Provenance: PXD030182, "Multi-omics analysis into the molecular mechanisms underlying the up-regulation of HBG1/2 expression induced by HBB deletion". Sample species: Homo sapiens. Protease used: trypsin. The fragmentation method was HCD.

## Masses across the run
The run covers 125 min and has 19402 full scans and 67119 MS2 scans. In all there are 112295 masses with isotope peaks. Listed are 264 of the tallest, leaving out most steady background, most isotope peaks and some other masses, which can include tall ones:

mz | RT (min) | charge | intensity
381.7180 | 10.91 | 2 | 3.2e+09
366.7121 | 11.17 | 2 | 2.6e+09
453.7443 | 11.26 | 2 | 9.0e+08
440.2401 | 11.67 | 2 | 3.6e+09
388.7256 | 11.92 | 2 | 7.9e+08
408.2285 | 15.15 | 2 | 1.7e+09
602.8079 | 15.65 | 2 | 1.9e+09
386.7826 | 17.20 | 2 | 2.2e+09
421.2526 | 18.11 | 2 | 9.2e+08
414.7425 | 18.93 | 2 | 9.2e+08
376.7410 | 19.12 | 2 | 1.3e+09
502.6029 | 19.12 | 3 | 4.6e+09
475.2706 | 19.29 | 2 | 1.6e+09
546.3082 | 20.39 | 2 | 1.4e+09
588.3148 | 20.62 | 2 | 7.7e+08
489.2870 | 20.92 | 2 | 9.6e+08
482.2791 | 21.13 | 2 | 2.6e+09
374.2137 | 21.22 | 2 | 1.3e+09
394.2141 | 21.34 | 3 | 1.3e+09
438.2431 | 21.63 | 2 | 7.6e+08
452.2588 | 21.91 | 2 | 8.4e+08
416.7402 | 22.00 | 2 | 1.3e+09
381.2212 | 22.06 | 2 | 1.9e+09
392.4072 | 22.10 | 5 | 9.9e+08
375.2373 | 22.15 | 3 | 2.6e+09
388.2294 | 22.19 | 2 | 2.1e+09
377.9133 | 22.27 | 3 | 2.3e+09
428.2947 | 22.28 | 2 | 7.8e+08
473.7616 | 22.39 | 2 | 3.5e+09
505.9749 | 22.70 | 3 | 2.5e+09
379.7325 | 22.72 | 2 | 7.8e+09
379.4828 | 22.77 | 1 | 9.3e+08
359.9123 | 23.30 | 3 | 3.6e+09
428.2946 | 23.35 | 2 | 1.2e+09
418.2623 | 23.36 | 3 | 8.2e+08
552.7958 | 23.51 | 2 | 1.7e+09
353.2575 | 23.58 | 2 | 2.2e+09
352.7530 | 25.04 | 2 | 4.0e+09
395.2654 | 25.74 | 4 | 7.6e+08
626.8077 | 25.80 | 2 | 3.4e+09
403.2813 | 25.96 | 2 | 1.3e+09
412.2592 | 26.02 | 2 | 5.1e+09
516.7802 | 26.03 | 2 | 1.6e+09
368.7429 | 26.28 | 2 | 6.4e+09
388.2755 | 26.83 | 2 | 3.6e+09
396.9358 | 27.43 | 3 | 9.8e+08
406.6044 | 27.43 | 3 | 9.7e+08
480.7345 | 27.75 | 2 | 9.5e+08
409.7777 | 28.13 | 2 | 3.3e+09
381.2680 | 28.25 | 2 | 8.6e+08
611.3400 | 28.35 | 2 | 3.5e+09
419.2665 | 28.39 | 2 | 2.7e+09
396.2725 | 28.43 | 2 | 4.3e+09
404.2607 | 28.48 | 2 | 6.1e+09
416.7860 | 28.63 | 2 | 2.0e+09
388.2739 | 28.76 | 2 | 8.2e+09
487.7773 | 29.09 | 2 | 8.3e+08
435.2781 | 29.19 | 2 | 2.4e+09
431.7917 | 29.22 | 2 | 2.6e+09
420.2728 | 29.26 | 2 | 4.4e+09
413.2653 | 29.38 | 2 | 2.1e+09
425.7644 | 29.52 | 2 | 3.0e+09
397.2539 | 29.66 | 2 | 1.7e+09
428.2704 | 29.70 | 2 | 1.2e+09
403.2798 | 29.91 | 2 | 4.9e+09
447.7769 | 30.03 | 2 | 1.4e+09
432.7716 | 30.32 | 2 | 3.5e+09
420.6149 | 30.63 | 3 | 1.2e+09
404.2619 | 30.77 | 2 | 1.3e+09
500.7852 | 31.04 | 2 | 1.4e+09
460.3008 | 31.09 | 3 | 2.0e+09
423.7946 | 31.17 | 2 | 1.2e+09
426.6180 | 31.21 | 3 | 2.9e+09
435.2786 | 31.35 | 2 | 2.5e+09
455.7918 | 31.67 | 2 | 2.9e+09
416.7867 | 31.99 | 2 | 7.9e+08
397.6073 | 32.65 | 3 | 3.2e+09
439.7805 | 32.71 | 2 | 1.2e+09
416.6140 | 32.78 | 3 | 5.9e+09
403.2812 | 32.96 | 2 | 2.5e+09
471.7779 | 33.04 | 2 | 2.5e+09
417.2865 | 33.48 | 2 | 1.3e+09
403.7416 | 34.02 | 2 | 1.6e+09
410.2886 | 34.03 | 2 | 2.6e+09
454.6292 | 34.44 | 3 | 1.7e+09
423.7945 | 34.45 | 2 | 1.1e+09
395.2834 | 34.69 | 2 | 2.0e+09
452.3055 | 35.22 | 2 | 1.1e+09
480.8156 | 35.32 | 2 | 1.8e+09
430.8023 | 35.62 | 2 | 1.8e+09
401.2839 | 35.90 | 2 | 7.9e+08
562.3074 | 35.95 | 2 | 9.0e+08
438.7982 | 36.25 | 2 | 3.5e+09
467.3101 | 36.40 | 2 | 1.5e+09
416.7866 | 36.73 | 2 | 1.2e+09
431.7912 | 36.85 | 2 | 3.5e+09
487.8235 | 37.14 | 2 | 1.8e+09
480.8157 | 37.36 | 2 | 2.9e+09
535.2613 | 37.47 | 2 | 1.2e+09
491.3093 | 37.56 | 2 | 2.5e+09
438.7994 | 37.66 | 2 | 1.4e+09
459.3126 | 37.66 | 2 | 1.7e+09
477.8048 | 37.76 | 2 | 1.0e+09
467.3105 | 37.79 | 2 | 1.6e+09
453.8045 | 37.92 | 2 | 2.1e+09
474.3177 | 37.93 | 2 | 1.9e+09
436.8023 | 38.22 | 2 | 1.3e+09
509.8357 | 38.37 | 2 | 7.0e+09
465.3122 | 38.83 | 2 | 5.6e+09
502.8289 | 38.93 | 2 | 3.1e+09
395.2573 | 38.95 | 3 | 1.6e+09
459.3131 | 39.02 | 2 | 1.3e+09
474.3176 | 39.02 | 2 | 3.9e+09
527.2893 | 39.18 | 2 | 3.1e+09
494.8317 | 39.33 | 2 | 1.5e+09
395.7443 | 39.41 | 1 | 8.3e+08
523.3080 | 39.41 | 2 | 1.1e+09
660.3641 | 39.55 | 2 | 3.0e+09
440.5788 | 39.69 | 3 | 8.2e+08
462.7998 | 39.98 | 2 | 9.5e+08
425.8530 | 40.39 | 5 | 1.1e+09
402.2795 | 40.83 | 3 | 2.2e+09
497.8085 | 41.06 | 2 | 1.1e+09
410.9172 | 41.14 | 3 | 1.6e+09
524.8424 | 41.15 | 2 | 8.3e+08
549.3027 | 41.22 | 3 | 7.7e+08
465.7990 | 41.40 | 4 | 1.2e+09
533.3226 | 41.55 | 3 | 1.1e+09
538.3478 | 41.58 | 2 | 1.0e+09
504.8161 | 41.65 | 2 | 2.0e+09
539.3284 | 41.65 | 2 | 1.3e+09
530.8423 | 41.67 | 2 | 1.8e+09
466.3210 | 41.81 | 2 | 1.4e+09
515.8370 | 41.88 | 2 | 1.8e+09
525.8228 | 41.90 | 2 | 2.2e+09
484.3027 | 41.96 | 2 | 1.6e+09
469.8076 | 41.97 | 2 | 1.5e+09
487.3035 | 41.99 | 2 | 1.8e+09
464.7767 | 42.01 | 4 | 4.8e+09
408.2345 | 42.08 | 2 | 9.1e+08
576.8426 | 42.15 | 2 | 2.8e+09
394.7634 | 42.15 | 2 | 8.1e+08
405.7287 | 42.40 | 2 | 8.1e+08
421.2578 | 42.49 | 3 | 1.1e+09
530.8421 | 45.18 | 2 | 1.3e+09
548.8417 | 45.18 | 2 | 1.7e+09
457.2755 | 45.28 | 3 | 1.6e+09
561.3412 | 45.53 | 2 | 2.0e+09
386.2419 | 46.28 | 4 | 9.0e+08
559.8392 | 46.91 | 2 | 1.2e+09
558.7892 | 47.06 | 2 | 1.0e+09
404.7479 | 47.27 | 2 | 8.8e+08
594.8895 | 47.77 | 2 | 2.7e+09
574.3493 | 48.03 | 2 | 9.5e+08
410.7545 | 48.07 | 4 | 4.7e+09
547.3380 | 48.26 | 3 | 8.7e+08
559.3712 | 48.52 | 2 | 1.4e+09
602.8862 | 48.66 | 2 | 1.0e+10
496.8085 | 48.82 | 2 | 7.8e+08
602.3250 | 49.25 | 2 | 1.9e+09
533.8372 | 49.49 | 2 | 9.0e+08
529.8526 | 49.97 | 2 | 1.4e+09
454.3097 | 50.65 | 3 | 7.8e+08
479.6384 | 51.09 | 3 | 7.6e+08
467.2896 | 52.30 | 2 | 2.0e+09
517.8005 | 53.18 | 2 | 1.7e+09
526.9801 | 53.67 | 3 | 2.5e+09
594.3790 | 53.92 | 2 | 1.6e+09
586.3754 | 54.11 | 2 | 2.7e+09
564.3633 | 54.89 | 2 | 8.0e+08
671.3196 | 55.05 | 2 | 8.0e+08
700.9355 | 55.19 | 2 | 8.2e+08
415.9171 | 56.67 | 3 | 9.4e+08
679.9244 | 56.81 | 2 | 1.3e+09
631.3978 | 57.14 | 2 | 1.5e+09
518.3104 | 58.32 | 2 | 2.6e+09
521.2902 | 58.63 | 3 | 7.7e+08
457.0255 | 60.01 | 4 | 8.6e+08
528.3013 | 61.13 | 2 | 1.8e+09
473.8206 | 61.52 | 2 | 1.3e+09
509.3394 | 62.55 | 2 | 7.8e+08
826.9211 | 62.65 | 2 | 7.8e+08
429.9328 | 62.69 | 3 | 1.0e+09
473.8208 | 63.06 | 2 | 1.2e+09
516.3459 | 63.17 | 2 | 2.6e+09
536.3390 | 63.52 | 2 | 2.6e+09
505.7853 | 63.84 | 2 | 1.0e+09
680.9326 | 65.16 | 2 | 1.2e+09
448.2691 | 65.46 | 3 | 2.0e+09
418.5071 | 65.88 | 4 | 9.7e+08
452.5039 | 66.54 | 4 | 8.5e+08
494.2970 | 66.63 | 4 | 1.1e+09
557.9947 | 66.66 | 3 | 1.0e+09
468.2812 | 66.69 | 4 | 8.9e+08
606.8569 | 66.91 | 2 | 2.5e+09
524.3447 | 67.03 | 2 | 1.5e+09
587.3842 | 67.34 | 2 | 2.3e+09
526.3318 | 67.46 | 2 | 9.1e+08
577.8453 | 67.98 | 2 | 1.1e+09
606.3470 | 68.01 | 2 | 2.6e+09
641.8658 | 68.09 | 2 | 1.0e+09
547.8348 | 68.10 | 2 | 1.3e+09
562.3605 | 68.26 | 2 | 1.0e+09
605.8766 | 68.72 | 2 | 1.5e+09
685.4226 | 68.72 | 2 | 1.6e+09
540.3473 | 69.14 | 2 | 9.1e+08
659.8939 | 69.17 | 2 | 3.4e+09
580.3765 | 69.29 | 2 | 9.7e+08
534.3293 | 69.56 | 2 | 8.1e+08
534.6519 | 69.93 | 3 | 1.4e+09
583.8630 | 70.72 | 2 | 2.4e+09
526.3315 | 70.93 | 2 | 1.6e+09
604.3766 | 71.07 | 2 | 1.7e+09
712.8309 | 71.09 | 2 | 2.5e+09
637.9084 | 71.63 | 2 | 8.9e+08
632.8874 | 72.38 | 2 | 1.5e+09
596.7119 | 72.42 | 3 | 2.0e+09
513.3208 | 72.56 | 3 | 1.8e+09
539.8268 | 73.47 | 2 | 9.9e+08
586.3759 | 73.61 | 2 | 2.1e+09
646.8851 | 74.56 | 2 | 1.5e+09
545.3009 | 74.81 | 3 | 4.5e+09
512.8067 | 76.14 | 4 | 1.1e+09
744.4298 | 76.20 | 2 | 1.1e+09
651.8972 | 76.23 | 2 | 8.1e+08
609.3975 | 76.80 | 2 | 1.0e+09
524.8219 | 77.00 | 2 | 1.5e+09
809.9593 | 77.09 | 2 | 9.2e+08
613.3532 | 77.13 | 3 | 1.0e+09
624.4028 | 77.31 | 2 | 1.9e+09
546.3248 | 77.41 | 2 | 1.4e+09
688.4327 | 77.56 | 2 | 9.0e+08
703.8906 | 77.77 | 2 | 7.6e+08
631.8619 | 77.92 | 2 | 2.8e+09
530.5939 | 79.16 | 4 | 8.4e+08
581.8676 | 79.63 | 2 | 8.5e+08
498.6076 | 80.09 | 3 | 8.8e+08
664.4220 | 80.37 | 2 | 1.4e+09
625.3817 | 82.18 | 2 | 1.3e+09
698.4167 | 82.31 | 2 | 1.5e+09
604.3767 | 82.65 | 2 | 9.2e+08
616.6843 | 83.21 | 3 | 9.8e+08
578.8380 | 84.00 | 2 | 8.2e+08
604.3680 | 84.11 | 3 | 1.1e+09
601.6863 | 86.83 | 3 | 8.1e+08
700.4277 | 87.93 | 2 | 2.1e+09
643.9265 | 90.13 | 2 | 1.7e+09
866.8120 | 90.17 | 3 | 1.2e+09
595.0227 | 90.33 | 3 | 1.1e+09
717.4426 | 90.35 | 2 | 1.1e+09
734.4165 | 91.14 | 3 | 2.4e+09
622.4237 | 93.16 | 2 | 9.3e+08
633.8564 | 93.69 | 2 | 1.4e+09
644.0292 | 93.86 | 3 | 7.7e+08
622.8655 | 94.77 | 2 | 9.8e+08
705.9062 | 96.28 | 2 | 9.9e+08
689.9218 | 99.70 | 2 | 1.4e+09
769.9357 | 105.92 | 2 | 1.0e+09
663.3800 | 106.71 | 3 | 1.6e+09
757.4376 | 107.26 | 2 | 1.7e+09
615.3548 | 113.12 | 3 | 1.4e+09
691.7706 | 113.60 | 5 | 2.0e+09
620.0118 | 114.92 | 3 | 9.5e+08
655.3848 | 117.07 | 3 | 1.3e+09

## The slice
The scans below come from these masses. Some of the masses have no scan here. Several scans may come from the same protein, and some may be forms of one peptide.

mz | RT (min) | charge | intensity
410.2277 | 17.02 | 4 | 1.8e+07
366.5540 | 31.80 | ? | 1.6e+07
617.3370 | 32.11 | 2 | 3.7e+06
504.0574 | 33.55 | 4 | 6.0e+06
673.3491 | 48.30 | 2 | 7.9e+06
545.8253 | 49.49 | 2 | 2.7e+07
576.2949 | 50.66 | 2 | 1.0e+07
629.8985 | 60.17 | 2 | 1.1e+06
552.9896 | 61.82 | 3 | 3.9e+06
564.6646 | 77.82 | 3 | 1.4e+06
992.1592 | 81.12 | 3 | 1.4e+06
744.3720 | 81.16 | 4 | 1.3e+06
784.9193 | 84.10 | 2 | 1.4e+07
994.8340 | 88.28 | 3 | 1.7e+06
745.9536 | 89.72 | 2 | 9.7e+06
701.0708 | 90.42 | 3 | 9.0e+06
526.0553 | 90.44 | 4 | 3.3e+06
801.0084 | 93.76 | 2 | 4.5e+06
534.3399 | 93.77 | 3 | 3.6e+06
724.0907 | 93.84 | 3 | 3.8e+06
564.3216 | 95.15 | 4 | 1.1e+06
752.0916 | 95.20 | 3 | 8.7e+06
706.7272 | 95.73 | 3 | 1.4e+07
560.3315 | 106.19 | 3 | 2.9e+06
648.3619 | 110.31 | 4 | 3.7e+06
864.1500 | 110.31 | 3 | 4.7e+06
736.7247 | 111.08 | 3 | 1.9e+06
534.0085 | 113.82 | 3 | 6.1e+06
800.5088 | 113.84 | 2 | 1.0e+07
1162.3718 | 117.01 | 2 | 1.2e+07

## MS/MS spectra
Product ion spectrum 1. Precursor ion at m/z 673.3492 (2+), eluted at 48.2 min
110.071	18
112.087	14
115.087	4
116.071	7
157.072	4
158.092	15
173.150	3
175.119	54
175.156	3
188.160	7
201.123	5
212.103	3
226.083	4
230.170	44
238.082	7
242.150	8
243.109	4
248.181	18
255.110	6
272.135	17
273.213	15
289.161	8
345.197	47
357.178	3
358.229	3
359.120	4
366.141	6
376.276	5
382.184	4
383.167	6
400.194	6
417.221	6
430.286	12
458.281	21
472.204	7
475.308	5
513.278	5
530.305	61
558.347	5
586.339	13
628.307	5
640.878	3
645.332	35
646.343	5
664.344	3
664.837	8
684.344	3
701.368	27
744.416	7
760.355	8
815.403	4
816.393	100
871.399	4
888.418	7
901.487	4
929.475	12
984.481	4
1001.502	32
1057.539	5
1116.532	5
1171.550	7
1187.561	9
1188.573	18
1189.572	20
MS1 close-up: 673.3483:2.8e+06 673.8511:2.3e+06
Peptide: (tmt)-DLQDDIQNR - confident, 99%
Peak identities:
- b5, 816.39
- y4, 530.31
- y1, 175.12
- b1, 345.20
- cleaved tag, 230.17
- y5, 645.33
- y8, 1001.50
- b4, 701.37
- b2, 458.28
- y2-NH3, 272.14
- y1-NH3, 158.09
- imm. R-NH3, 112.09
- b3, 586.34
- b6, 929.48
- a2, 430.29
- y2, 289.16
- internal LQ, 242.15
- prec-NH3²⁺, 664.84
- y6, 760.36
- internal LQDD, 472.20
- y7, 888.42
- y3, 417.22
- y3-NH3, 400.19
- b7, 1057.54
- a3, 558.35
- y5-NH3, 628.31
- y4-NH3, 513.28
- internal QDD, 359.12
- y8-NH3, 984.48
- internal QN, 243.11
- a6, 901.49
- y7-NH3, 871.40
- internal LQD, 357.18
- b4-NH3, 684.34
- prec-H2O²⁺, 664.34

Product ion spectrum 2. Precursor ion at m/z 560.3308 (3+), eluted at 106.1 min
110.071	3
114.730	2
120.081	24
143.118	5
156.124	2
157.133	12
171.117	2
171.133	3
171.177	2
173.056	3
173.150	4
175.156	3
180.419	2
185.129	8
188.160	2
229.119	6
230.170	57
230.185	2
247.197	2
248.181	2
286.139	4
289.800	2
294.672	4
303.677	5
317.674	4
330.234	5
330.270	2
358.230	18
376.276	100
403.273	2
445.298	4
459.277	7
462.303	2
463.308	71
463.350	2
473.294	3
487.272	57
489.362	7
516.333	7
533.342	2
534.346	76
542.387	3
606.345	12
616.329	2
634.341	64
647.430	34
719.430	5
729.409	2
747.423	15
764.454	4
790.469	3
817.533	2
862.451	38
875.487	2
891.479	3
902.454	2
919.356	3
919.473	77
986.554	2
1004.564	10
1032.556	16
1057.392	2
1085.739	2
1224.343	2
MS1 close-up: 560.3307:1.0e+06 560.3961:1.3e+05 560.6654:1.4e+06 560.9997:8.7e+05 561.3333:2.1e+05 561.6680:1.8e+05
Peptide: (tmt)-QEFIDGILASK(tmt) - confident, 99%
Peak identities:
- y1, 376.28
- b6, 919.47
- y3, 534.35
- y2, 463.31
- b3, 634.34
- cleaved tag, 230.17
- b2, 487.27
- b5, 862.45
- y4, 647.43
- imm. F, 120.08
- b1, 358.23
- b7, 1032.56
- b4, 747.42
- internal LA-CO, 157.13
- a3, 606.35
- a7, 1004.56
- internal LA, 185.13
- a2, 459.28
- y3-H2O, 516.33
- internal ID, 229.12
- a4, 719.43
- a1, 330.23
- y2-H2O, 445.30
- internal IDG, 286.14
- a6, 891.48
- internal DG, 173.06
- b3-H2O, 616.33
- b4-H2O, 729.41
- b6-NH3, 902.45
- y6, 817.53

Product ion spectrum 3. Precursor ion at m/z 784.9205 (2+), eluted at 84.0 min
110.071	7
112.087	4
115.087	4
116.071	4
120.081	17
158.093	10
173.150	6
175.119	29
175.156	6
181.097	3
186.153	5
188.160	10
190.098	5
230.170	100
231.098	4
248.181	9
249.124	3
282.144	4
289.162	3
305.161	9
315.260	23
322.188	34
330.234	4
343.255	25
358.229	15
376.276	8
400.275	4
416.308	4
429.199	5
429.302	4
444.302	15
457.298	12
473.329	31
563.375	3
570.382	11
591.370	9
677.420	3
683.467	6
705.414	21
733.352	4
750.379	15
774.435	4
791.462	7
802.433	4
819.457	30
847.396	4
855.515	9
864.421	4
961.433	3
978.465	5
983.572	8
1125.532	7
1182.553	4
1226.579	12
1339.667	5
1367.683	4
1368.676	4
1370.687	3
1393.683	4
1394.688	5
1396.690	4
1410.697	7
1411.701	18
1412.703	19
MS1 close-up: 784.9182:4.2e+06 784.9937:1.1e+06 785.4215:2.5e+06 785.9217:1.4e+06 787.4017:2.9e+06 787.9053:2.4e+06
Peptide: (tmt)-LTFNNPTTEFR - confident, 99%
Peak identities:
- cleaved tag, 230.17
- y2, 322.19
- b5, 819.46
- y1, 175.12
- b1, 343.26
- a1, 315.26
- b4, 705.41
- imm. F, 120.08
- b2, 444.30
- y6, 750.38
- y10, 1226.58
- y1-NH3, 158.09
- b3, 591.37
- y2-NH3, 305.16
- y9, 1125.53
- a5, 791.46
- y8, 978.47
- internal PTTE, 429.20
- b5-NH3, 802.43
- imm. R-NH3, 112.09
- y6-NH3, 733.35
- y7, 864.42
- internal TE, 231.10
- y7-NH3, 847.40
- a2, 416.31
- a4, 677.42
- a3, 563.38
- internal TF, 249.12
- y8-NH3, 961.43

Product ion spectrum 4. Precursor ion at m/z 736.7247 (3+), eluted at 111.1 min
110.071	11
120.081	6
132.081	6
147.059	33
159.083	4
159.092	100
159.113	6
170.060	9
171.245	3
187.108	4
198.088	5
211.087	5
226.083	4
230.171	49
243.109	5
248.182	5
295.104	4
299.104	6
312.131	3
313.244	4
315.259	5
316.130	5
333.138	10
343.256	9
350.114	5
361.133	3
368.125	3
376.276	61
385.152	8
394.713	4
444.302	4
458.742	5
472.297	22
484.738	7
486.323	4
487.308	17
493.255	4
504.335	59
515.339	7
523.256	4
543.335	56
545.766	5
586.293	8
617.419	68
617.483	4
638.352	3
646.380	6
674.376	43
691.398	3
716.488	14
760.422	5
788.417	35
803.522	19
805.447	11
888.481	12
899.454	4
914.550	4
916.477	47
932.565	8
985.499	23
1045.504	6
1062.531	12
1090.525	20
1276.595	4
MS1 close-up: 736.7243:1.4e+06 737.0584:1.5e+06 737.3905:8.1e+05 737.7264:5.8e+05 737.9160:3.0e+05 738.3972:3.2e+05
Peptide: [+229.1629]-LEAMNQC[+71.0371]WESVLQK[+229.1629] - fairly confident, 90%
Peak identities:
- imm. W, 159.09
- y3, 617.42
- y1, 376.28
- y2, 504.34
- b3, 543.34
- cleaved tag, 230.17
- b6, 916.48
- b4, 674.38
- b5, 788.42
- b2, 472.30
- b7, 1090.53
- y5, 803.52
- y2-NH3, 487.31
- y4, 716.49
- a6, 888.48
- a7, 1062.53
- internal C[+71.0371]W-CO, 333.14
- b1, 343.26
- y6, 932.57
- a3, 515.34
- a4, 646.38
- internal SV-CO, 159.11
- internal NQ, 243.11
- a5, 760.42
- a1, 315.26
- internal WE, 316.13
- y6-H2O, 914.55
- b6-NH3, 899.45
- y2-H2O, 486.32
- internal SV, 187.11
- a2, 444.30
- b8, 1276.60
- internal C[+71.0371]W, 361.13

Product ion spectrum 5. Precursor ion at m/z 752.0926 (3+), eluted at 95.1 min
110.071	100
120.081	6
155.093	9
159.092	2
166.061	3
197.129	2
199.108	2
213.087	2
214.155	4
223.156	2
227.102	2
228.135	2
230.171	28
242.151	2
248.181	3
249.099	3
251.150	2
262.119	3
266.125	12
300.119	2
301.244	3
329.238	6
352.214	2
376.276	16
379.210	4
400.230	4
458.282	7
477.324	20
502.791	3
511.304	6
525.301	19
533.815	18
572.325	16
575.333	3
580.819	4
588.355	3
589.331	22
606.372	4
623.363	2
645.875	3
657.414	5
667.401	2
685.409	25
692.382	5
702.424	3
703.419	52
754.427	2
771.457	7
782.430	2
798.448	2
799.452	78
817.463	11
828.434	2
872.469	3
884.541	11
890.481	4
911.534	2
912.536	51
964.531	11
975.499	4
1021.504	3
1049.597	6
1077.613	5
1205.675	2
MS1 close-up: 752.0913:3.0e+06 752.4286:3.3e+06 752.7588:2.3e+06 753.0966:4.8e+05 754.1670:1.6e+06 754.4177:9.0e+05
Peptide: (tmt)-VENLNIHQIFNPETK(tmt) - confident, 99%
Peak identities:
- imm. H, 110.07
- b5, 799.45
- y4, 703.42
- b6, 912.54
- cleaved tag, 230.17
- b4, 685.41
- b8²⁺, 589.33
- y2, 477.32
- b7²⁺, 525.30
- b3, 572.33
- y1, 376.28
- internal HQ, 266.13
- a6, 884.54
- y5, 817.46
- y6, 964.53
- a5, 771.46
- b2, 458.28
- b7, 1049.60
- imm. F, 120.08
- b1, 329.24
- a4, 657.41
- y7, 1077.61
- y3, 606.37
- y13-NH3²⁺, 890.48
- y5-H2O²⁺, 400.23
- internal IHQ, 379.21
- internal QI-CO, 214.16
- b8-NH3²⁺, 580.82
- y3-H2O, 588.36
- a1, 301.24
- b9²⁺, 645.88
- internal FN, 262.12
- internal PE, 227.10
- y8, 1205.68
- internal PE-CO, 199.11
- internal QI, 242.15
- internal IH, 251.15
- b4-H2O, 667.40
- b5-NH3, 782.43
- internal IH-CO, 223.16
- internal NL, 228.14
- y4²⁺, 352.21

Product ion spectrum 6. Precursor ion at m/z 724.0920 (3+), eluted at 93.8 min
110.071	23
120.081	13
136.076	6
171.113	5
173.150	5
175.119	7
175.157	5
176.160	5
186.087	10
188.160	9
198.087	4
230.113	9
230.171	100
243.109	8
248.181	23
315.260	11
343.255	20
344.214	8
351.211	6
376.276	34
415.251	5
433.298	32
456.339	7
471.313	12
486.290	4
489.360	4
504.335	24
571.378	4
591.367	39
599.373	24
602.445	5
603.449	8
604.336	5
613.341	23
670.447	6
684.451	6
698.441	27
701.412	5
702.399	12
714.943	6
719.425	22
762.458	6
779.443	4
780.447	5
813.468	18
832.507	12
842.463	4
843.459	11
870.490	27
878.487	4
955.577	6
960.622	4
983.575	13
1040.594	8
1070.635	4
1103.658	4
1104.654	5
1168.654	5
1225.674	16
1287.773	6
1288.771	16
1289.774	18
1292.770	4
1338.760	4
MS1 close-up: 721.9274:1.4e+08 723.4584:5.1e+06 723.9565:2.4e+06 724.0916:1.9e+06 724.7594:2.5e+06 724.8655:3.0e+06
Peptide: (tmt)-LQQVN(deam)GLGQGLIQSAGK(tmt) - confident, 99%
Peak identities:
- cleaved tag, 230.17
- y4, 591.37
- y1, 376.28
- y2, 433.30
- b4, 698.44
- b6, 870.49
- y3, 504.34
- b3, 599.37
- y5, 719.43
- b1, 343.26
- b5, 813.47
- b10, 1225.67
- b7, 983.58
- y5-NH3, 702.40
- y6, 832.51
- b2, 471.31
- a1, 315.26
- internal GQ, 186.09
- internal GQG, 243.11
- b8, 1040.59
- a7, 955.58
- y5-H2O²⁺, 351.21
- a4, 670.45
- y5-H2O, 701.41
- b9, 1168.65
- internal GL, 171.11
- b11, 1338.76
- a3, 571.38

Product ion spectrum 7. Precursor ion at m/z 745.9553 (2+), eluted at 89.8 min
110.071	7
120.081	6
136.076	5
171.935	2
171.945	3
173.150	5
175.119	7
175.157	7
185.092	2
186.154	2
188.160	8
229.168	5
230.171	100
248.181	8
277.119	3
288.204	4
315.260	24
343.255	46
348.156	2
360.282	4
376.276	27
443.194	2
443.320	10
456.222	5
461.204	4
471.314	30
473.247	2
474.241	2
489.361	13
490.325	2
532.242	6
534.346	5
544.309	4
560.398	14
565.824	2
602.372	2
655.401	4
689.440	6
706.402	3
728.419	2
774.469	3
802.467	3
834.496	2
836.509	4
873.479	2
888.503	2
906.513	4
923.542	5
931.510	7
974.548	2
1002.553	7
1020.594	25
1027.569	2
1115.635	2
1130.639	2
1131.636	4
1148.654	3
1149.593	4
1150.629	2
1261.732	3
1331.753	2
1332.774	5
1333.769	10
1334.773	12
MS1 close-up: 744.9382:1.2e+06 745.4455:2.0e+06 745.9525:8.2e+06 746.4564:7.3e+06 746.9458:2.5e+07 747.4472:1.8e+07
Peptide: (tmt)-LQPSFEALK(tmt) - confident, 99%
Peak identities:
- cleaved tag, 230.17
- b1, 343.26
- b2, 471.31
- y1, 376.28
- y7, 1020.59
- a1, 315.26
- y3, 560.40
- y2, 489.36
- a2, 443.32
- b6, 931.51
- b7, 1002.55
- imm. F, 120.08
- y4, 689.44
- internal PSFEA, 532.24
- y6, 923.54
- y5, 836.51
- y8-NH3, 1131.64
- internal PSFE, 461.20
- y6-NH3, 906.51
- b4, 655.40
- a5, 774.47
- y8, 1148.65
- b5, 802.47
- internal FE, 277.12
- internal PS, 185.09
- b8, 1115.64
- y8-H2O²⁺, 565.82
- a7, 974.55
- y8-H2O, 1130.64
- internal FEA, 348.16

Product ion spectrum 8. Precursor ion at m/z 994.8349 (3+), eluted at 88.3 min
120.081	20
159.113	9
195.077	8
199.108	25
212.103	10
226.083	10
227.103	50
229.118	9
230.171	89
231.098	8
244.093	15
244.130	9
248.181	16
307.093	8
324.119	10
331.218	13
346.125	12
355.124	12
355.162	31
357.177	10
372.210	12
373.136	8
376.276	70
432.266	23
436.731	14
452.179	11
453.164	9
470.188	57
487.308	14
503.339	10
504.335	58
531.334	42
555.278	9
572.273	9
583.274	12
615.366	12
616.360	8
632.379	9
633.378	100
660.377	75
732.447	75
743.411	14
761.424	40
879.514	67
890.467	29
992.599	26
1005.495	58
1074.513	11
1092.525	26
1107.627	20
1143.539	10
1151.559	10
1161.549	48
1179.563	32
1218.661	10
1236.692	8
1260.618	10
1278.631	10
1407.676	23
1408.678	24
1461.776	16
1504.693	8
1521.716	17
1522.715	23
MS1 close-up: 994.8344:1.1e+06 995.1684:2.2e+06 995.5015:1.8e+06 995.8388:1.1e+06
Peptide: (tmt)-TTVETEDSSVENPEQDLFVEQK(tmt) - confident, 99%
Peak identities:
- y3, 633.38
- cleaved tag, 230.17
- b4, 660.38
- y4, 732.45
- y1, 376.28
- y5, 879.51
- b7, 1005.50
- y2, 504.34
- internal ENPE, 470.19
- internal PE, 227.10
- b9-H2O, 1161.55
- b3, 531.33
- b5, 761.42
- b9, 1179.56
- internal PEQ, 355.16
- b6, 890.47
- y6, 992.60
- b8, 1092.53
- internal PE-CO, 199.11
- b11 iso1, 1408.68
- b11, 1407.68
- b12 iso1, 1522.72
- b2, 432.27
- y7, 1107.63
- imm. F, 120.08
- b12, 1521.72
- y10, 1461.78
- internal EN, 244.09
- b5-H2O, 743.41
- y2-NH3, 487.31
- b1, 331.22
- internal EQD-H2O, 355.12
- y3-H2O, 615.37
- internal TED, 346.13
- internal PEQDL, 583.27
- b8-H2O, 1074.51
- a3, 503.34
- b10-H2O, 1260.62
- b10, 1278.63
- y8-NH3, 1218.66
- a9, 1151.56
- internal QDL, 357.18
- internal EN-H2O, 226.08
- internal NP, 212.10
- internal VE, 229.12
- a4, 632.38
- b12-NH3, 1504.69
- internal ET, 231.10
- internal EQD, 373.14

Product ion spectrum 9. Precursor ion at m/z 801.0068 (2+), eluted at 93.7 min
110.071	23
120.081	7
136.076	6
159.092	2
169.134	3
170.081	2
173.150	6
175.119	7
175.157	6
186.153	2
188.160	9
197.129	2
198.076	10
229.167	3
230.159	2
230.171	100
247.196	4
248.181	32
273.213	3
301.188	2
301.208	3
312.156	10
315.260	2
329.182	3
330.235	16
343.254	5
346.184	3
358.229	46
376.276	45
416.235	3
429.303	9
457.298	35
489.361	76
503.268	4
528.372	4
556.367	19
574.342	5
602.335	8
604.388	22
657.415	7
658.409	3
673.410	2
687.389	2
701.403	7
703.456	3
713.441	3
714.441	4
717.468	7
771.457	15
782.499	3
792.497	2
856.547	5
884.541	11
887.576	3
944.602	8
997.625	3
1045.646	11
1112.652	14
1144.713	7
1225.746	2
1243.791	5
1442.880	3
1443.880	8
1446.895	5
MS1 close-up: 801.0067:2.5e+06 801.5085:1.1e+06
Peptide: (tmt)-QVVTGGIIDLK(tmt) - confident, 99%
Peak identities:
- cleaved tag, 230.17
- y2, 489.36
- b1, 358.23
- y1, 376.28
- b2, 457.30
- y3, 604.39
- b3, 556.37
- a1, 330.24
- b6, 771.46
- b9, 1112.65
- b7, 884.54
- y8, 1045.65
- a2, 429.30
- y7, 944.60
- y4, 717.47
- b4, 657.42
- y9, 1144.71
- y10, 1243.79
- a7, 856.55
- a3, 528.37
- b5, 714.44
- b8, 997.63
- internal TGGI, 329.18
- y6, 887.58
- prec-NH3²⁺, 792.50
- b10, 1225.75

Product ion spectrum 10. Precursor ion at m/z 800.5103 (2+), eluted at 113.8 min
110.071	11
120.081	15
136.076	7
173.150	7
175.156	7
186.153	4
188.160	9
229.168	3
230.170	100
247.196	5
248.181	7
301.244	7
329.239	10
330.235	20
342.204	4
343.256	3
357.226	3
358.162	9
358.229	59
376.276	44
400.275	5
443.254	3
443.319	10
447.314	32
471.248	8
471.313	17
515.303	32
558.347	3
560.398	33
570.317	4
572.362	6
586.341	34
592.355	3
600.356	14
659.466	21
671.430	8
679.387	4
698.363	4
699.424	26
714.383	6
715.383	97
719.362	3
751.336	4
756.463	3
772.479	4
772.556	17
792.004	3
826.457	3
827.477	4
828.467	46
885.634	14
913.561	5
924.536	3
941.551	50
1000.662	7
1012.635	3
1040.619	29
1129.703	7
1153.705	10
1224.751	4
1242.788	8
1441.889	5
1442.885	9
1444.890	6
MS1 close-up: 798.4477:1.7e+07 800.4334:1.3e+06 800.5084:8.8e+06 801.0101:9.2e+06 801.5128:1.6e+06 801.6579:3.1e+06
Peptide: (tmt)-QLEDILVLAK(tmt) - confident, 99%
Peak identities:
- cleaved tag, 230.17
- b4, 715.38
- b1, 358.23
- b6, 941.55
- b5, 828.47
- y1, 376.28
- y3, 560.40
- y2, 447.31
- b7, 1040.62
- y4, 659.47
- a1, 330.24
- b2, 471.31
- y5, 772.56
- b3, 600.36
- y6, 885.63
- y6²⁺, 443.32
- b8, 1153.71
- internal LED, 358.16
- y9, 1242.79
- internal LEDI, 471.25
- y7, 1000.66
- y8, 1129.70
- a3, 572.36
- a6, 913.56
- b9, 1224.75
- internal DIL, 342.20
- b4-NH3, 698.36

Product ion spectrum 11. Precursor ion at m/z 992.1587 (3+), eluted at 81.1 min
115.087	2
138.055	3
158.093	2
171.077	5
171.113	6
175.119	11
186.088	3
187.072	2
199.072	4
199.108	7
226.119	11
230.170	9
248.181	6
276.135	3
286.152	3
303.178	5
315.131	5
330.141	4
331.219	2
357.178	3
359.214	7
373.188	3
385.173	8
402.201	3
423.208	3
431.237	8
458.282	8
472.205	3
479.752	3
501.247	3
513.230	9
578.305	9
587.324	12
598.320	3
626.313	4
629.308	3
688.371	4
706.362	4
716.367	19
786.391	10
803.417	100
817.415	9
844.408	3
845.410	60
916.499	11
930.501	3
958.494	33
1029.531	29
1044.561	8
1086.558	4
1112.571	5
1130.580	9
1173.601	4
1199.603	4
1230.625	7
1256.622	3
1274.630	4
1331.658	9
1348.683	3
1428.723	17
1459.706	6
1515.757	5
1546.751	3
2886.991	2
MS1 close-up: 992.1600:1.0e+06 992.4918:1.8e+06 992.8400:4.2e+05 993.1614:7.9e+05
Peptide: (tmt)-EVEEELATSGGQSPTGEQIPQFQQR - confident, 99%
Peak identities:
- y6, 803.42
- b5, 845.41
- b6, 958.49
- b7, 1029.53
- b4, 716.37
- y12, 1428.72
- b3, 587.32
- y7, 916.50
- internal PQ, 226.12
- y1, 175.12
- y6-NH3, 786.39
- a5, 817.42
- y4, 578.31
- b8, 1130.58
- b11, 1331.66
- internal PTGEQ, 513.23
- cleaved tag, 230.17
- y3, 431.24
- y8, 1044.56
- b2, 458.28
- internal PTGE, 385.17
- y10, 1230.63
- b1, 359.21
- internal PT, 199.11
- b12, 1459.71
- internal PT-CO, 171.11
- y2, 303.18
- y13, 1515.76
- internal GEQ, 315.13
- b8-H2O, 1112.57
- a4, 688.37
- y5, 706.36
- internal SGGQ, 330.14
- b10, 1274.63
- internal PTGEQI, 626.31
- b9-H2O, 1199.60
- y9, 1173.60
- a6, 930.50
- internal PQF, 373.19
- internal GQ, 186.09
- b10-H2O, 1256.62
- internal PQFQQ, 629.31
- y2-NH3, 286.15
- internal QF, 276.14
- b13, 1546.75
- internal PQFQ, 501.25
- y1-NH3, 158.09
- a1, 331.22
- internal GE, 187.07

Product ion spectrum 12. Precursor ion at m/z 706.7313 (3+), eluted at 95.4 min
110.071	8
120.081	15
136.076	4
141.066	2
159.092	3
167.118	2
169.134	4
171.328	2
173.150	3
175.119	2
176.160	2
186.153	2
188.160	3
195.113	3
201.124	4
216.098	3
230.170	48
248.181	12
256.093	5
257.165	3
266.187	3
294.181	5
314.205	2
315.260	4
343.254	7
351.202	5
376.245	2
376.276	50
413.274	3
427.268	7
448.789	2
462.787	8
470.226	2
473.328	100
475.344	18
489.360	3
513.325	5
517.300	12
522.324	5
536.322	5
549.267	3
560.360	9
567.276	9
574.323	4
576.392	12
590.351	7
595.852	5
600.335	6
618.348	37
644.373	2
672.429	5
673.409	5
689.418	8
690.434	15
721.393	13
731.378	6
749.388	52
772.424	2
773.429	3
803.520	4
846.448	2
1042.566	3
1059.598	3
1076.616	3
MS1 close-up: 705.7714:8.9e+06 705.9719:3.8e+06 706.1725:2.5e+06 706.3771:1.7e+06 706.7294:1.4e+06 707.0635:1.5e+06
Peptide: [+229.1629]-LC[+71.0371]TMPPVGTDLNTVK[+229.1629] - fairly confident, 90%
Peak identities:
- b4, 749.39
- y1, 376.28
- cleaved tag, 230.17
- b3, 618.35
- y2, 475.34
- y4, 690.43
- a4, 721.39
- y3, 576.39
- b2, 517.30
- internal PPVGTD, 567.28
- a3, 590.35
- b1, 343.25
- b4-H2O, 731.38
- b3-H2O, 600.34
- y4-NH3, 673.41
- y4-H2O, 672.43
- internal PPV, 294.18
- internal PPVG, 351.20
- a1, 315.26
- internal TV, 201.12
- y5, 803.52
- internal NT, 216.10
- b7, 1042.57
- internal PP, 195.11
- y8-NH3, 1059.60
- y8, 1076.62
- b5, 846.45
- internal PP-CO, 167.12
- internal PVGTD, 470.23

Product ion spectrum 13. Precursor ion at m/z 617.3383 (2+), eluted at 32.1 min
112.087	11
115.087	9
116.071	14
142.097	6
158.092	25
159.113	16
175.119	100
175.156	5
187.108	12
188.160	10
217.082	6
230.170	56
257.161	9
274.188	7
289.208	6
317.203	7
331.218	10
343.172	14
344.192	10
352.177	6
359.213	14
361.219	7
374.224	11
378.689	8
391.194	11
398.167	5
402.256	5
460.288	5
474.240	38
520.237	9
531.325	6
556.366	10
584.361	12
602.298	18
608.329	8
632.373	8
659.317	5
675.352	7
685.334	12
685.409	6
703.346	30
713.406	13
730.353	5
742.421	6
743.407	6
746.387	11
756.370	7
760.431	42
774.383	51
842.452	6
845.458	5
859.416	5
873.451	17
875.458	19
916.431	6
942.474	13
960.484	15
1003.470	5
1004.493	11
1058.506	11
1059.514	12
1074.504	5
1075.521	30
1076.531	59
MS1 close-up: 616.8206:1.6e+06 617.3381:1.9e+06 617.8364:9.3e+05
Peptide: (tmt)-EDQTAVSVR - confident, 99%
Peak identities:
- y1, 175.12
- cleaved tag, 230.17
- b5, 774.38
- y7, 760.43
- b2, 474.24
- b4, 703.35
- y1-NH3, 158.09
- y8, 875.46
- b3, 602.30
- b6, 873.45
- internal VS-CO, 159.11
- b7, 960.48
- b1, 359.21
- b7-H2O, 942.47
- b4-H2O, 685.33
- internal VS, 187.11
- imm. R-NH3, 112.09
- a5, 746.39
- a1, 331.22
- y3-NH3, 344.19
- y2-NH3, 257.16
- prec-H2O²⁺, 608.33
- y6, 632.37
- y3, 361.22
- y2, 274.19
- b5-H2O, 756.37
- a4, 675.35
- y7-NH3, 743.41
- y7-H2O, 742.42
- y5, 531.33
- y4, 460.29
- a6, 845.46
Probable co-eluting peptide: (tmt)-SGPLEESER, charge 2, m/z 616.82; its peaks: b2 374.22, y3 391.19, y4 520.24, b4 584.36, b5 713.41, b6 842.45, y7 859.42, y8 916.43

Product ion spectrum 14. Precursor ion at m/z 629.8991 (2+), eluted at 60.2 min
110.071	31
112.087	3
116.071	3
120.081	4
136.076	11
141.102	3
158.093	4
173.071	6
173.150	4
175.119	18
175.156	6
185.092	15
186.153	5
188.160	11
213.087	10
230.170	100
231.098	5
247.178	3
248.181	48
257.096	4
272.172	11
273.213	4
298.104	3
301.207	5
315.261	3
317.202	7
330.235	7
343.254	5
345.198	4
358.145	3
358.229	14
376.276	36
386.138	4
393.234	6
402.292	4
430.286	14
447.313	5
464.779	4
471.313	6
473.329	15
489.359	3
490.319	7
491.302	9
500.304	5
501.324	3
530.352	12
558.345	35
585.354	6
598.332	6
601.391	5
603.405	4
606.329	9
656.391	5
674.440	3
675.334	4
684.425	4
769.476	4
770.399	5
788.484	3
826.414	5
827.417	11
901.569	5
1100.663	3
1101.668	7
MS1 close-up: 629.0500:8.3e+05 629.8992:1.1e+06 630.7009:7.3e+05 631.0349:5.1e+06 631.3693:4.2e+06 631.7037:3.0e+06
Peptide: (tmt)-QLNALNK(tmt) - confident, 99%
Peak identities:
- cleaved tag, 230.17
- y1, 376.28
- b1, 358.23
- y2, 490.32
- a1, 330.24
- b3, 585.35
- b2, 471.31
- b4, 656.39
- y6, 901.57
- b5, 769.48
- y3, 603.41
- y4, 674.44
- y5, 788.48

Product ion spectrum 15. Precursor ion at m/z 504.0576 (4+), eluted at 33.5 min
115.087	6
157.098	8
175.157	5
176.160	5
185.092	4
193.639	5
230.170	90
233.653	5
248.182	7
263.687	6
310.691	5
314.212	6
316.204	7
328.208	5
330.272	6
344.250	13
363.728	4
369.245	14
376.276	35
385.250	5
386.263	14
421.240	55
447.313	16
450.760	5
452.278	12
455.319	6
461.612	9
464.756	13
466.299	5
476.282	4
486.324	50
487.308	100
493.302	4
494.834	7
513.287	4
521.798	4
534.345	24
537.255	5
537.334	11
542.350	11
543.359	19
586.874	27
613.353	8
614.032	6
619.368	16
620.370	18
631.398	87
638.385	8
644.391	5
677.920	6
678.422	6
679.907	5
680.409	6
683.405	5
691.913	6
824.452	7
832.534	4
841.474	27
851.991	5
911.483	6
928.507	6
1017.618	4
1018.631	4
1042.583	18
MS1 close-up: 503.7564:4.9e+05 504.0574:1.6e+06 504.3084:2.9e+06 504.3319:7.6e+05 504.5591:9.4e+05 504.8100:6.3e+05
Peptide: (tmt)-RPATADSPK(tmt)PSAK(tmt) - confident, 99%
Peak identities:
- cleaved tag, 230.17
- y4, 631.40
- b6²⁺, 421.24
- y5-NH3²⁺, 486.32
- y1, 376.28
- b6, 841.47
- y7²⁺, 586.87
- y3, 534.35
- y6²⁺, 543.36
- y2, 447.31
- b7²⁺, 464.76
- b3-NH3, 537.33
- internal SPK(tmt), 542.35
- b9³⁺, 461.61
- internal SP-CO, 157.10
- b4-NH3, 638.39
- y4²⁺, 316.20
- y5²⁺, 494.83
- b6-NH3, 824.45
- y9²⁺ iso1, 680.41
- b7-NH3, 911.48
- b7, 928.51
- internal PK(tmt), 455.32
- b9²⁺, 691.91
- y9²⁺, 679.91
- b4²⁺, 328.21
- b2-NH3, 466.30
- y8²⁺, 644.39
- b2-NH3²⁺, 233.65
- b1²⁺, 193.64
- b9-NH3²⁺, 683.41
- b8²⁺, 513.29
- internal SP, 185.09
- b5²⁺, 363.73

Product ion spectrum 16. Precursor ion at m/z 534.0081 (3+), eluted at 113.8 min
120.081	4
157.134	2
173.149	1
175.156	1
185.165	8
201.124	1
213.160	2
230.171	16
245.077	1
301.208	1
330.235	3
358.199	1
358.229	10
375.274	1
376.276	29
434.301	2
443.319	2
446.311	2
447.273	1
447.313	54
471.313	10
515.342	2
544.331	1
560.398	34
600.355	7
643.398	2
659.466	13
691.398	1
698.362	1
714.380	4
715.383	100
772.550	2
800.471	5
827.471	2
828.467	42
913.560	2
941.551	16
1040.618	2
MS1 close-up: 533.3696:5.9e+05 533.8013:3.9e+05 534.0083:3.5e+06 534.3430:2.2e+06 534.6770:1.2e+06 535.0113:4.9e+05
The same neutral mass as scan 10, at another charge and at about the same time. Recurring here: that scan's b6, b7, y1, y2, y3, y4, y5 and y6²⁺.
Peptide: (tmt)-QLEDILVLAK(tmt) - confident, 99%
Peak identities:
- b4, 715.38
- y2, 447.31
- b5, 828.47
- y3, 560.40
- y1, 376.28
- b6, 941.55
- cleaved tag, 230.17
- y4, 659.47
- b1, 358.23
- b2, 471.31
- internal LV-CO, 185.17
- b3, 600.36
- a5, 800.47
- y4²⁺, 330.24
- b7, 1040.62
- internal LV, 213.16
- y6²⁺, 443.32
- a6, 913.56
- y5, 772.55
- internal ED, 245.08
- b4-NH3, 698.36

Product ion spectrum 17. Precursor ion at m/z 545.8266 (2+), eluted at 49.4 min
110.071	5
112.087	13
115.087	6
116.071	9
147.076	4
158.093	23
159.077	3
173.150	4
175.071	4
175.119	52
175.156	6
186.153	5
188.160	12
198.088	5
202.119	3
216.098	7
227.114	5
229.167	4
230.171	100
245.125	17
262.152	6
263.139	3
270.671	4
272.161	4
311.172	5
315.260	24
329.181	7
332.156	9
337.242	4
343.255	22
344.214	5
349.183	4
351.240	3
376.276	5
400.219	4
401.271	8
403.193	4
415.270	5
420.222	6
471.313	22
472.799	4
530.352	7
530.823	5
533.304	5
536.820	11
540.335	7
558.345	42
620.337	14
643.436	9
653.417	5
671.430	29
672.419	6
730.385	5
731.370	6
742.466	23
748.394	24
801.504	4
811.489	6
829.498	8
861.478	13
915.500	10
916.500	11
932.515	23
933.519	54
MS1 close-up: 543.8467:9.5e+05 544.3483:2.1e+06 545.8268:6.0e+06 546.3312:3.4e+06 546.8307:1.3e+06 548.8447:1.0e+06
Peptide: (tmt)-IQSLASSR - confident, 99%
Peak identities:
- cleaved tag, 230.17
- y1, 175.12
- b3, 558.35
- b4, 671.43
- y7, 748.39
- a1, 315.26
- y1-NH3, 158.09
- b5, 742.47
- b2, 471.31
- b1, 343.26
- y2-NH3, 245.13
- y6, 620.34
- imm. R-NH3, 112.09
- prec-H2O²⁺, 536.82
- y3-NH3, 332.16
- a4, 643.44
- b6, 829.50
- internal QSL, 329.18
- b3-H2O, 540.34
- a3, 530.35
- internal QS, 216.10
- y7-NH3, 731.37
- y2, 262.15
- b6-H2O, 811.49
- y4, 420.22
- b4-H2O, 653.42
- y5, 533.30
- y7-H2O, 730.39
- internal QSL-H2O, 311.17
- internal QS-H2O, 198.09
- y3, 349.18
- internal SS-CO, 147.08
- internal SLA, 272.16
- y4-NH3, 403.19
- internal QSLA, 400.22
- internal SS, 175.07
- a6, 801.50
- internal AS, 159.08

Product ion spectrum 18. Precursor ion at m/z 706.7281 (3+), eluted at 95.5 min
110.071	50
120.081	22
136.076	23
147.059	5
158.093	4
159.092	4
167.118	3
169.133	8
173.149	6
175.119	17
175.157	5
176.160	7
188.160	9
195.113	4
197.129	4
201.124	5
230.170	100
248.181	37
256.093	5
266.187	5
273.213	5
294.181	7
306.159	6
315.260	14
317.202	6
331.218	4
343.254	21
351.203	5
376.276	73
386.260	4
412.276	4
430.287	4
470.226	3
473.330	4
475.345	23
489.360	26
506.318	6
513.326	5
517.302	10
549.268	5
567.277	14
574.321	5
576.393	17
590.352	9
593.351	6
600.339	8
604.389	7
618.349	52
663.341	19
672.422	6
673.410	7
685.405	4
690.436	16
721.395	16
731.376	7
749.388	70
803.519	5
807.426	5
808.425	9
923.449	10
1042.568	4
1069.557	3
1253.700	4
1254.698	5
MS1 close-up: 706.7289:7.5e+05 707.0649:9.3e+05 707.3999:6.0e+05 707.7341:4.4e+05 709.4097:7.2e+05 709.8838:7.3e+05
Same precursor as scan 12 and at about the same time. Recurring here: that scan's b3, b4, b7, y1, y2, y3, y4 and y5.
Peptide: [+229.1629]-LC[+71.0371]TMPPVGTDLNTVK[+229.1629] - fairly confident, 90%
Peak identities:
- cleaved tag, 230.17
- y1, 376.28
- b4, 749.39
- b3, 618.35
- y2, 475.35
- b1, 343.25
- y3, 576.39
- y4, 690.44
- a4, 721.40
- a1, 315.26
- internal PPVGTD, 567.28
- b2, 517.30
- a3, 590.35
- b3-H2O, 600.34
- y4-NH3, 673.41
- b4-H2O, 731.38
- internal PPV, 294.18
- y4-H2O, 672.42
- internal PPVG, 351.20
- y5, 803.52
- b7, 1042.57
- y11²⁺, 685.41
- internal PVGTD, 470.23

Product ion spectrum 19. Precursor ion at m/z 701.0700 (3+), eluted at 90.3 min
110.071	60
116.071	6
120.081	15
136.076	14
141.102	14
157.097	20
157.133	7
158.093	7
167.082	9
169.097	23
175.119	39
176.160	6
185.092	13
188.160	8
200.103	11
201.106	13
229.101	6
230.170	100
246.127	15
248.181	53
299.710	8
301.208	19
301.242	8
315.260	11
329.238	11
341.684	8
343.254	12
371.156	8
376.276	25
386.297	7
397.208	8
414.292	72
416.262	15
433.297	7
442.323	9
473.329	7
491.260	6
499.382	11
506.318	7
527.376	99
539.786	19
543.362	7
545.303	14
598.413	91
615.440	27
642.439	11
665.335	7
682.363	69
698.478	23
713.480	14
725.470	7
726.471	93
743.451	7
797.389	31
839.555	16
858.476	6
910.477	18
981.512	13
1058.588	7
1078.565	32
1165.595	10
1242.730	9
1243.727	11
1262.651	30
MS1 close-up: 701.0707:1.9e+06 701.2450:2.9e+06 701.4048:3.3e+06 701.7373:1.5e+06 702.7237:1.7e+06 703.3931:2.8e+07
Peptide: (tmt)-ALIAQLPSPAIDHEQLR - confident, 99%
Peak identities:
- cleaved tag, 230.17
- b3, 527.38
- b5, 726.47
- b4, 598.41
- b2, 414.29
- y5, 682.36
- imm. H, 110.07
- y1, 175.12
- y9, 1078.57
- y6, 797.39
- y11, 1262.65
- internal PA, 169.10
- a5, 698.48
- internal PS-CO, 157.10
- y9²⁺, 539.79
- b1, 301.21
- y7, 910.48
- b6, 839.56
- y3, 416.26
- internal PA-CO, 141.10
- y4, 545.30
- internal PS, 185.09
- y8, 981.51
- internal AQ, 200.10
- a3, 499.38
- y10, 1165.60
- internal PS-H2O, 167.08
- internal PAID, 397.21
- y5²⁺, 341.68
- y1-NH3, 158.09
- y5-NH3, 665.34
- a2, 386.30
- y8²⁺, 491.26

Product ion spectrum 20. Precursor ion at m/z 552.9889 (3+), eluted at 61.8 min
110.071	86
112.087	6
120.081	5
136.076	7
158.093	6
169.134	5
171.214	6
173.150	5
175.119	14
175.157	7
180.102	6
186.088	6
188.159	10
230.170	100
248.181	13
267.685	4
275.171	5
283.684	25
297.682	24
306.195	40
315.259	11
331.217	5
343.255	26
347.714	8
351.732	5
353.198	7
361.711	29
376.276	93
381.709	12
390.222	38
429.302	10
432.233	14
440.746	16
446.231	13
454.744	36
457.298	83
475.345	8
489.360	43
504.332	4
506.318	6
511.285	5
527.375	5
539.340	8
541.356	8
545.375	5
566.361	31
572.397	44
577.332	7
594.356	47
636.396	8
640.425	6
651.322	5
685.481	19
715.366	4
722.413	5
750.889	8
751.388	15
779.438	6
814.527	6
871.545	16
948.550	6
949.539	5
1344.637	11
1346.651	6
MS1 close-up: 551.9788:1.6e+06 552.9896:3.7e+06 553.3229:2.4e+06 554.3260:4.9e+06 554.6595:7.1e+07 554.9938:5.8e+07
Peptide: (tmt)-LNHQGELM(ox)LK(tmt) - confident, 99%
Peak identities:
- cleaved tag, 230.17
- y1, 376.28
- imm. H, 110.07
- b2, 457.30
- b3, 594.36
- y3-CH4SO, 572.40
- y2, 489.36
- b5²⁺, 390.22
- b6²⁺, 454.74
- a3, 566.36
- b4²⁺, 361.71
- b1, 343.26
- b3²⁺, 297.68
- y4-CH4SO, 685.48
- y6-CH4SO, 871.55
- b6-NH3²⁺, 446.23
- b5-NH3²⁺, 381.71
- a1, 315.26
- a2, 429.30
- y3, 636.40
- b4-NH3²⁺, 353.20
- b3-NH3, 577.33
- y5-CH4SO, 814.53
- internal QG, 186.09
- b5, 779.44
- internal QG-CO, 158.09
- b7²⁺, 511.29
- b4, 722.41

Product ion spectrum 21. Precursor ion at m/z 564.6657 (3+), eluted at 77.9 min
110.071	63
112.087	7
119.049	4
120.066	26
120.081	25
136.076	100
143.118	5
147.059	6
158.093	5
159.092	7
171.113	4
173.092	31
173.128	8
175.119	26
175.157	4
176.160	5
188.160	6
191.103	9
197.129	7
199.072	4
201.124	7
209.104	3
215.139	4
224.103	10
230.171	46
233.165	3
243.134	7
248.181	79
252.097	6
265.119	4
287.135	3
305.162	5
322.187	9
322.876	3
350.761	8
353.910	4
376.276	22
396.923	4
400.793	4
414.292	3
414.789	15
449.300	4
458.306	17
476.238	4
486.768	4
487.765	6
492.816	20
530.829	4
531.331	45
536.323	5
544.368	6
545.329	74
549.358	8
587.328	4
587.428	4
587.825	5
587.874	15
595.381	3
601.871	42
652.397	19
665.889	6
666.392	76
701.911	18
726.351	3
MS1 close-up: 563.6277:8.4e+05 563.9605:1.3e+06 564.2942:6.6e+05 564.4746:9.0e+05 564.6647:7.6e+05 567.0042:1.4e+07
Peptide: [+229.1629]-K[+229.1629]LQSC[+71.0371]LEAVAT - fairly confident, 90%
Peak identities:
- b7²⁺, 666.39
- b5²⁺, 545.33
- cleaved tag, 230.17
- b6²⁺, 601.87
- y2-H2O, 173.09
- y1, 120.07
- b8²⁺, 701.91
- b4²⁺, 458.31
- b3²⁺, 414.79
- y2, 191.10
- b2²⁺, 350.76
- b5-H2O²⁺, 536.32
- b4-H2O²⁺, 449.30
- b1, 587.43

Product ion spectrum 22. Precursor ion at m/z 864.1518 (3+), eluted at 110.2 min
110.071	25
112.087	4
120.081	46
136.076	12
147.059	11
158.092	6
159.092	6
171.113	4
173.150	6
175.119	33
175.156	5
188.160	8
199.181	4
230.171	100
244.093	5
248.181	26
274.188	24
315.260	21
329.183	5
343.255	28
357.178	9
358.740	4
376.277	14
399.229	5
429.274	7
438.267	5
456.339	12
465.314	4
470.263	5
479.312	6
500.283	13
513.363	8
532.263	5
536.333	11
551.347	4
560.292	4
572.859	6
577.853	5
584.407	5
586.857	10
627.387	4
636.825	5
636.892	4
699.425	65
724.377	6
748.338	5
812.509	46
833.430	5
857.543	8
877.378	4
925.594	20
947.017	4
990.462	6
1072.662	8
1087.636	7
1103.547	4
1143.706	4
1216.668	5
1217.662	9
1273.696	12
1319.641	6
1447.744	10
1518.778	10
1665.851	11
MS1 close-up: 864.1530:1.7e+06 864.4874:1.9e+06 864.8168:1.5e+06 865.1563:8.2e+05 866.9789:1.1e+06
Peptide: [+229.1629]-ILGADLIFAC[+71.0371]GETEK[+229.1629]PEVR - fairly confident, 90%
Peak identities:
- cleaved tag, 230.17
- b5, 699.43
- b6, 812.51
- imm. F, 120.08
- y1, 175.12
- b1, 343.26
- y2, 274.19
- a1, 315.26
- b7, 925.59
- y4, 500.28
- y9, 1273.70
- b2, 456.34
- y12, 1665.85
- y11, 1518.78
- y10, 1447.74
- internal LGAD, 357.18
- b3, 513.36
- b8, 1072.66
- y5, 857.54
- y7, 1087.64
- y5²⁺, 429.27
- y1-NH3, 158.09
- y10²⁺, 724.38
- y12²⁺, 833.43
- y8, 1216.67
- internal GAD, 244.09
- imm. R-NH3, 112.09
- b9, 1143.71
- internal LG, 171.11

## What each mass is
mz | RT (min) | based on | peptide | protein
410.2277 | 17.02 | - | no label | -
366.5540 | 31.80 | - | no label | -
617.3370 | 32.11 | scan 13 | (tmt)-EDQTAVSVR | MACF1
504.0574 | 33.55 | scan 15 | (tmt)-RPATADSPK(tmt)PSAK(tmt) | MLLT1
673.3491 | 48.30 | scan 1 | (tmt)-DLQDDIQNR | MACF1
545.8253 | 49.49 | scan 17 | (tmt)-IQSLASSR | MACF1
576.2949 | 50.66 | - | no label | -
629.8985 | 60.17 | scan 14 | (tmt)-QLNALNK(tmt) | MACF1 (or a close relative)
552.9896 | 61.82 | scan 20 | (tmt)-LNHQGELM(ox)LK(tmt) | MACF1
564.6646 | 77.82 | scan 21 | [+229.1629]-K[+229.1629]LQSC[+71.0371]LEAVAT | MLLT1
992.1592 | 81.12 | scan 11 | (tmt)-EVEEELATSGGQSPTGEQIPQFQQR | MACF1
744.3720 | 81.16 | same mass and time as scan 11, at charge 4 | (tmt)-EVEEELATSGGQSPTGEQIPQFQQR | MACF1
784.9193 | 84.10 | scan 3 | (tmt)-LTFNNPTTEFR | MLLT1
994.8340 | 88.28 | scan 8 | (tmt)-TTVETEDSSVENPEQDLFVEQK(tmt) | MACF1
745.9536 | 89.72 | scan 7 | (tmt)-LQPSFEALK(tmt) | MACF1
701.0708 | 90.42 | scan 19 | (tmt)-ALIAQLPSPAIDHEQLR | MACF1
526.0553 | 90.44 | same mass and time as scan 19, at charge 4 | (tmt)-ALIAQLPSPAIDHEQLR | MACF1
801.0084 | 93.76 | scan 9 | (tmt)-QVVTGGIIDLK(tmt) | MACF1
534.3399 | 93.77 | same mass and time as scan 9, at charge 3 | (tmt)-QVVTGGIIDLK(tmt) | MACF1
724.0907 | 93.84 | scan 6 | (tmt)-LQQVN(deam)GLGQGLIQSAGK(tmt) | MACF1
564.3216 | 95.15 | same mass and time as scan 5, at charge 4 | (tmt)-VENLNIHQIFNPETK(tmt) | MACF1
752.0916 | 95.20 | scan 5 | (tmt)-VENLNIHQIFNPETK(tmt) | MACF1
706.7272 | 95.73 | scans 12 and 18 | [+229.1629]-LC[+71.0371]TMPPVGTDLNTVK[+229.1629] | MACF1
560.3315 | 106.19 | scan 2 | (tmt)-QEFIDGILASK(tmt) | MACF1
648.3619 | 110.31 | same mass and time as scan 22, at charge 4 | [+229.1629]-ILGADLIFAC[+71.0371]GETEK[+229.1629]PEVR | MACF1
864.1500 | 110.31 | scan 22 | [+229.1629]-ILGADLIFAC[+71.0371]GETEK[+229.1629]PEVR | MACF1
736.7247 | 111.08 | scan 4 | [+229.1629]-LEAMNQC[+71.0371]WESVLQK[+229.1629] | MACF1
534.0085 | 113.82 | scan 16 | (tmt)-QLEDILVLAK(tmt) | MACF1
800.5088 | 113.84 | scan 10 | (tmt)-QLEDILVLAK(tmt) | MACF1
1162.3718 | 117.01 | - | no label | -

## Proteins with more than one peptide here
- Scans 1, 2, 4, 5, 6, 7, 8, 9, 10, 11, 12, 13, 14, 16, 17, 18, 19, 20 and 22: 17 peptides of Microtubule-actin cross-linking factor 1, isoforms 1/2/3/4/5 (MACF1, Q9UPN3). These scans cover residues 1071-1078, 1510-1516, 2070-2091, 2120-2128, 2410-2420, 2543-2557, 3661-3669, 5291-5307, 5447-5456, 5580-5604, 5801-5817, 5944-5952, 6066-6084, 6136-6150, 6173-6182, 6306-6319 and 7064-7074 of its 7388 residues. 1 of the peptides could also come from a close relative.
- Scans 3, 15 and 21: 3 peptides of Protein ENL (MLLT1, Q03111). These scans cover residues 122-132, 286-298 and 549-559 of its 559 residues.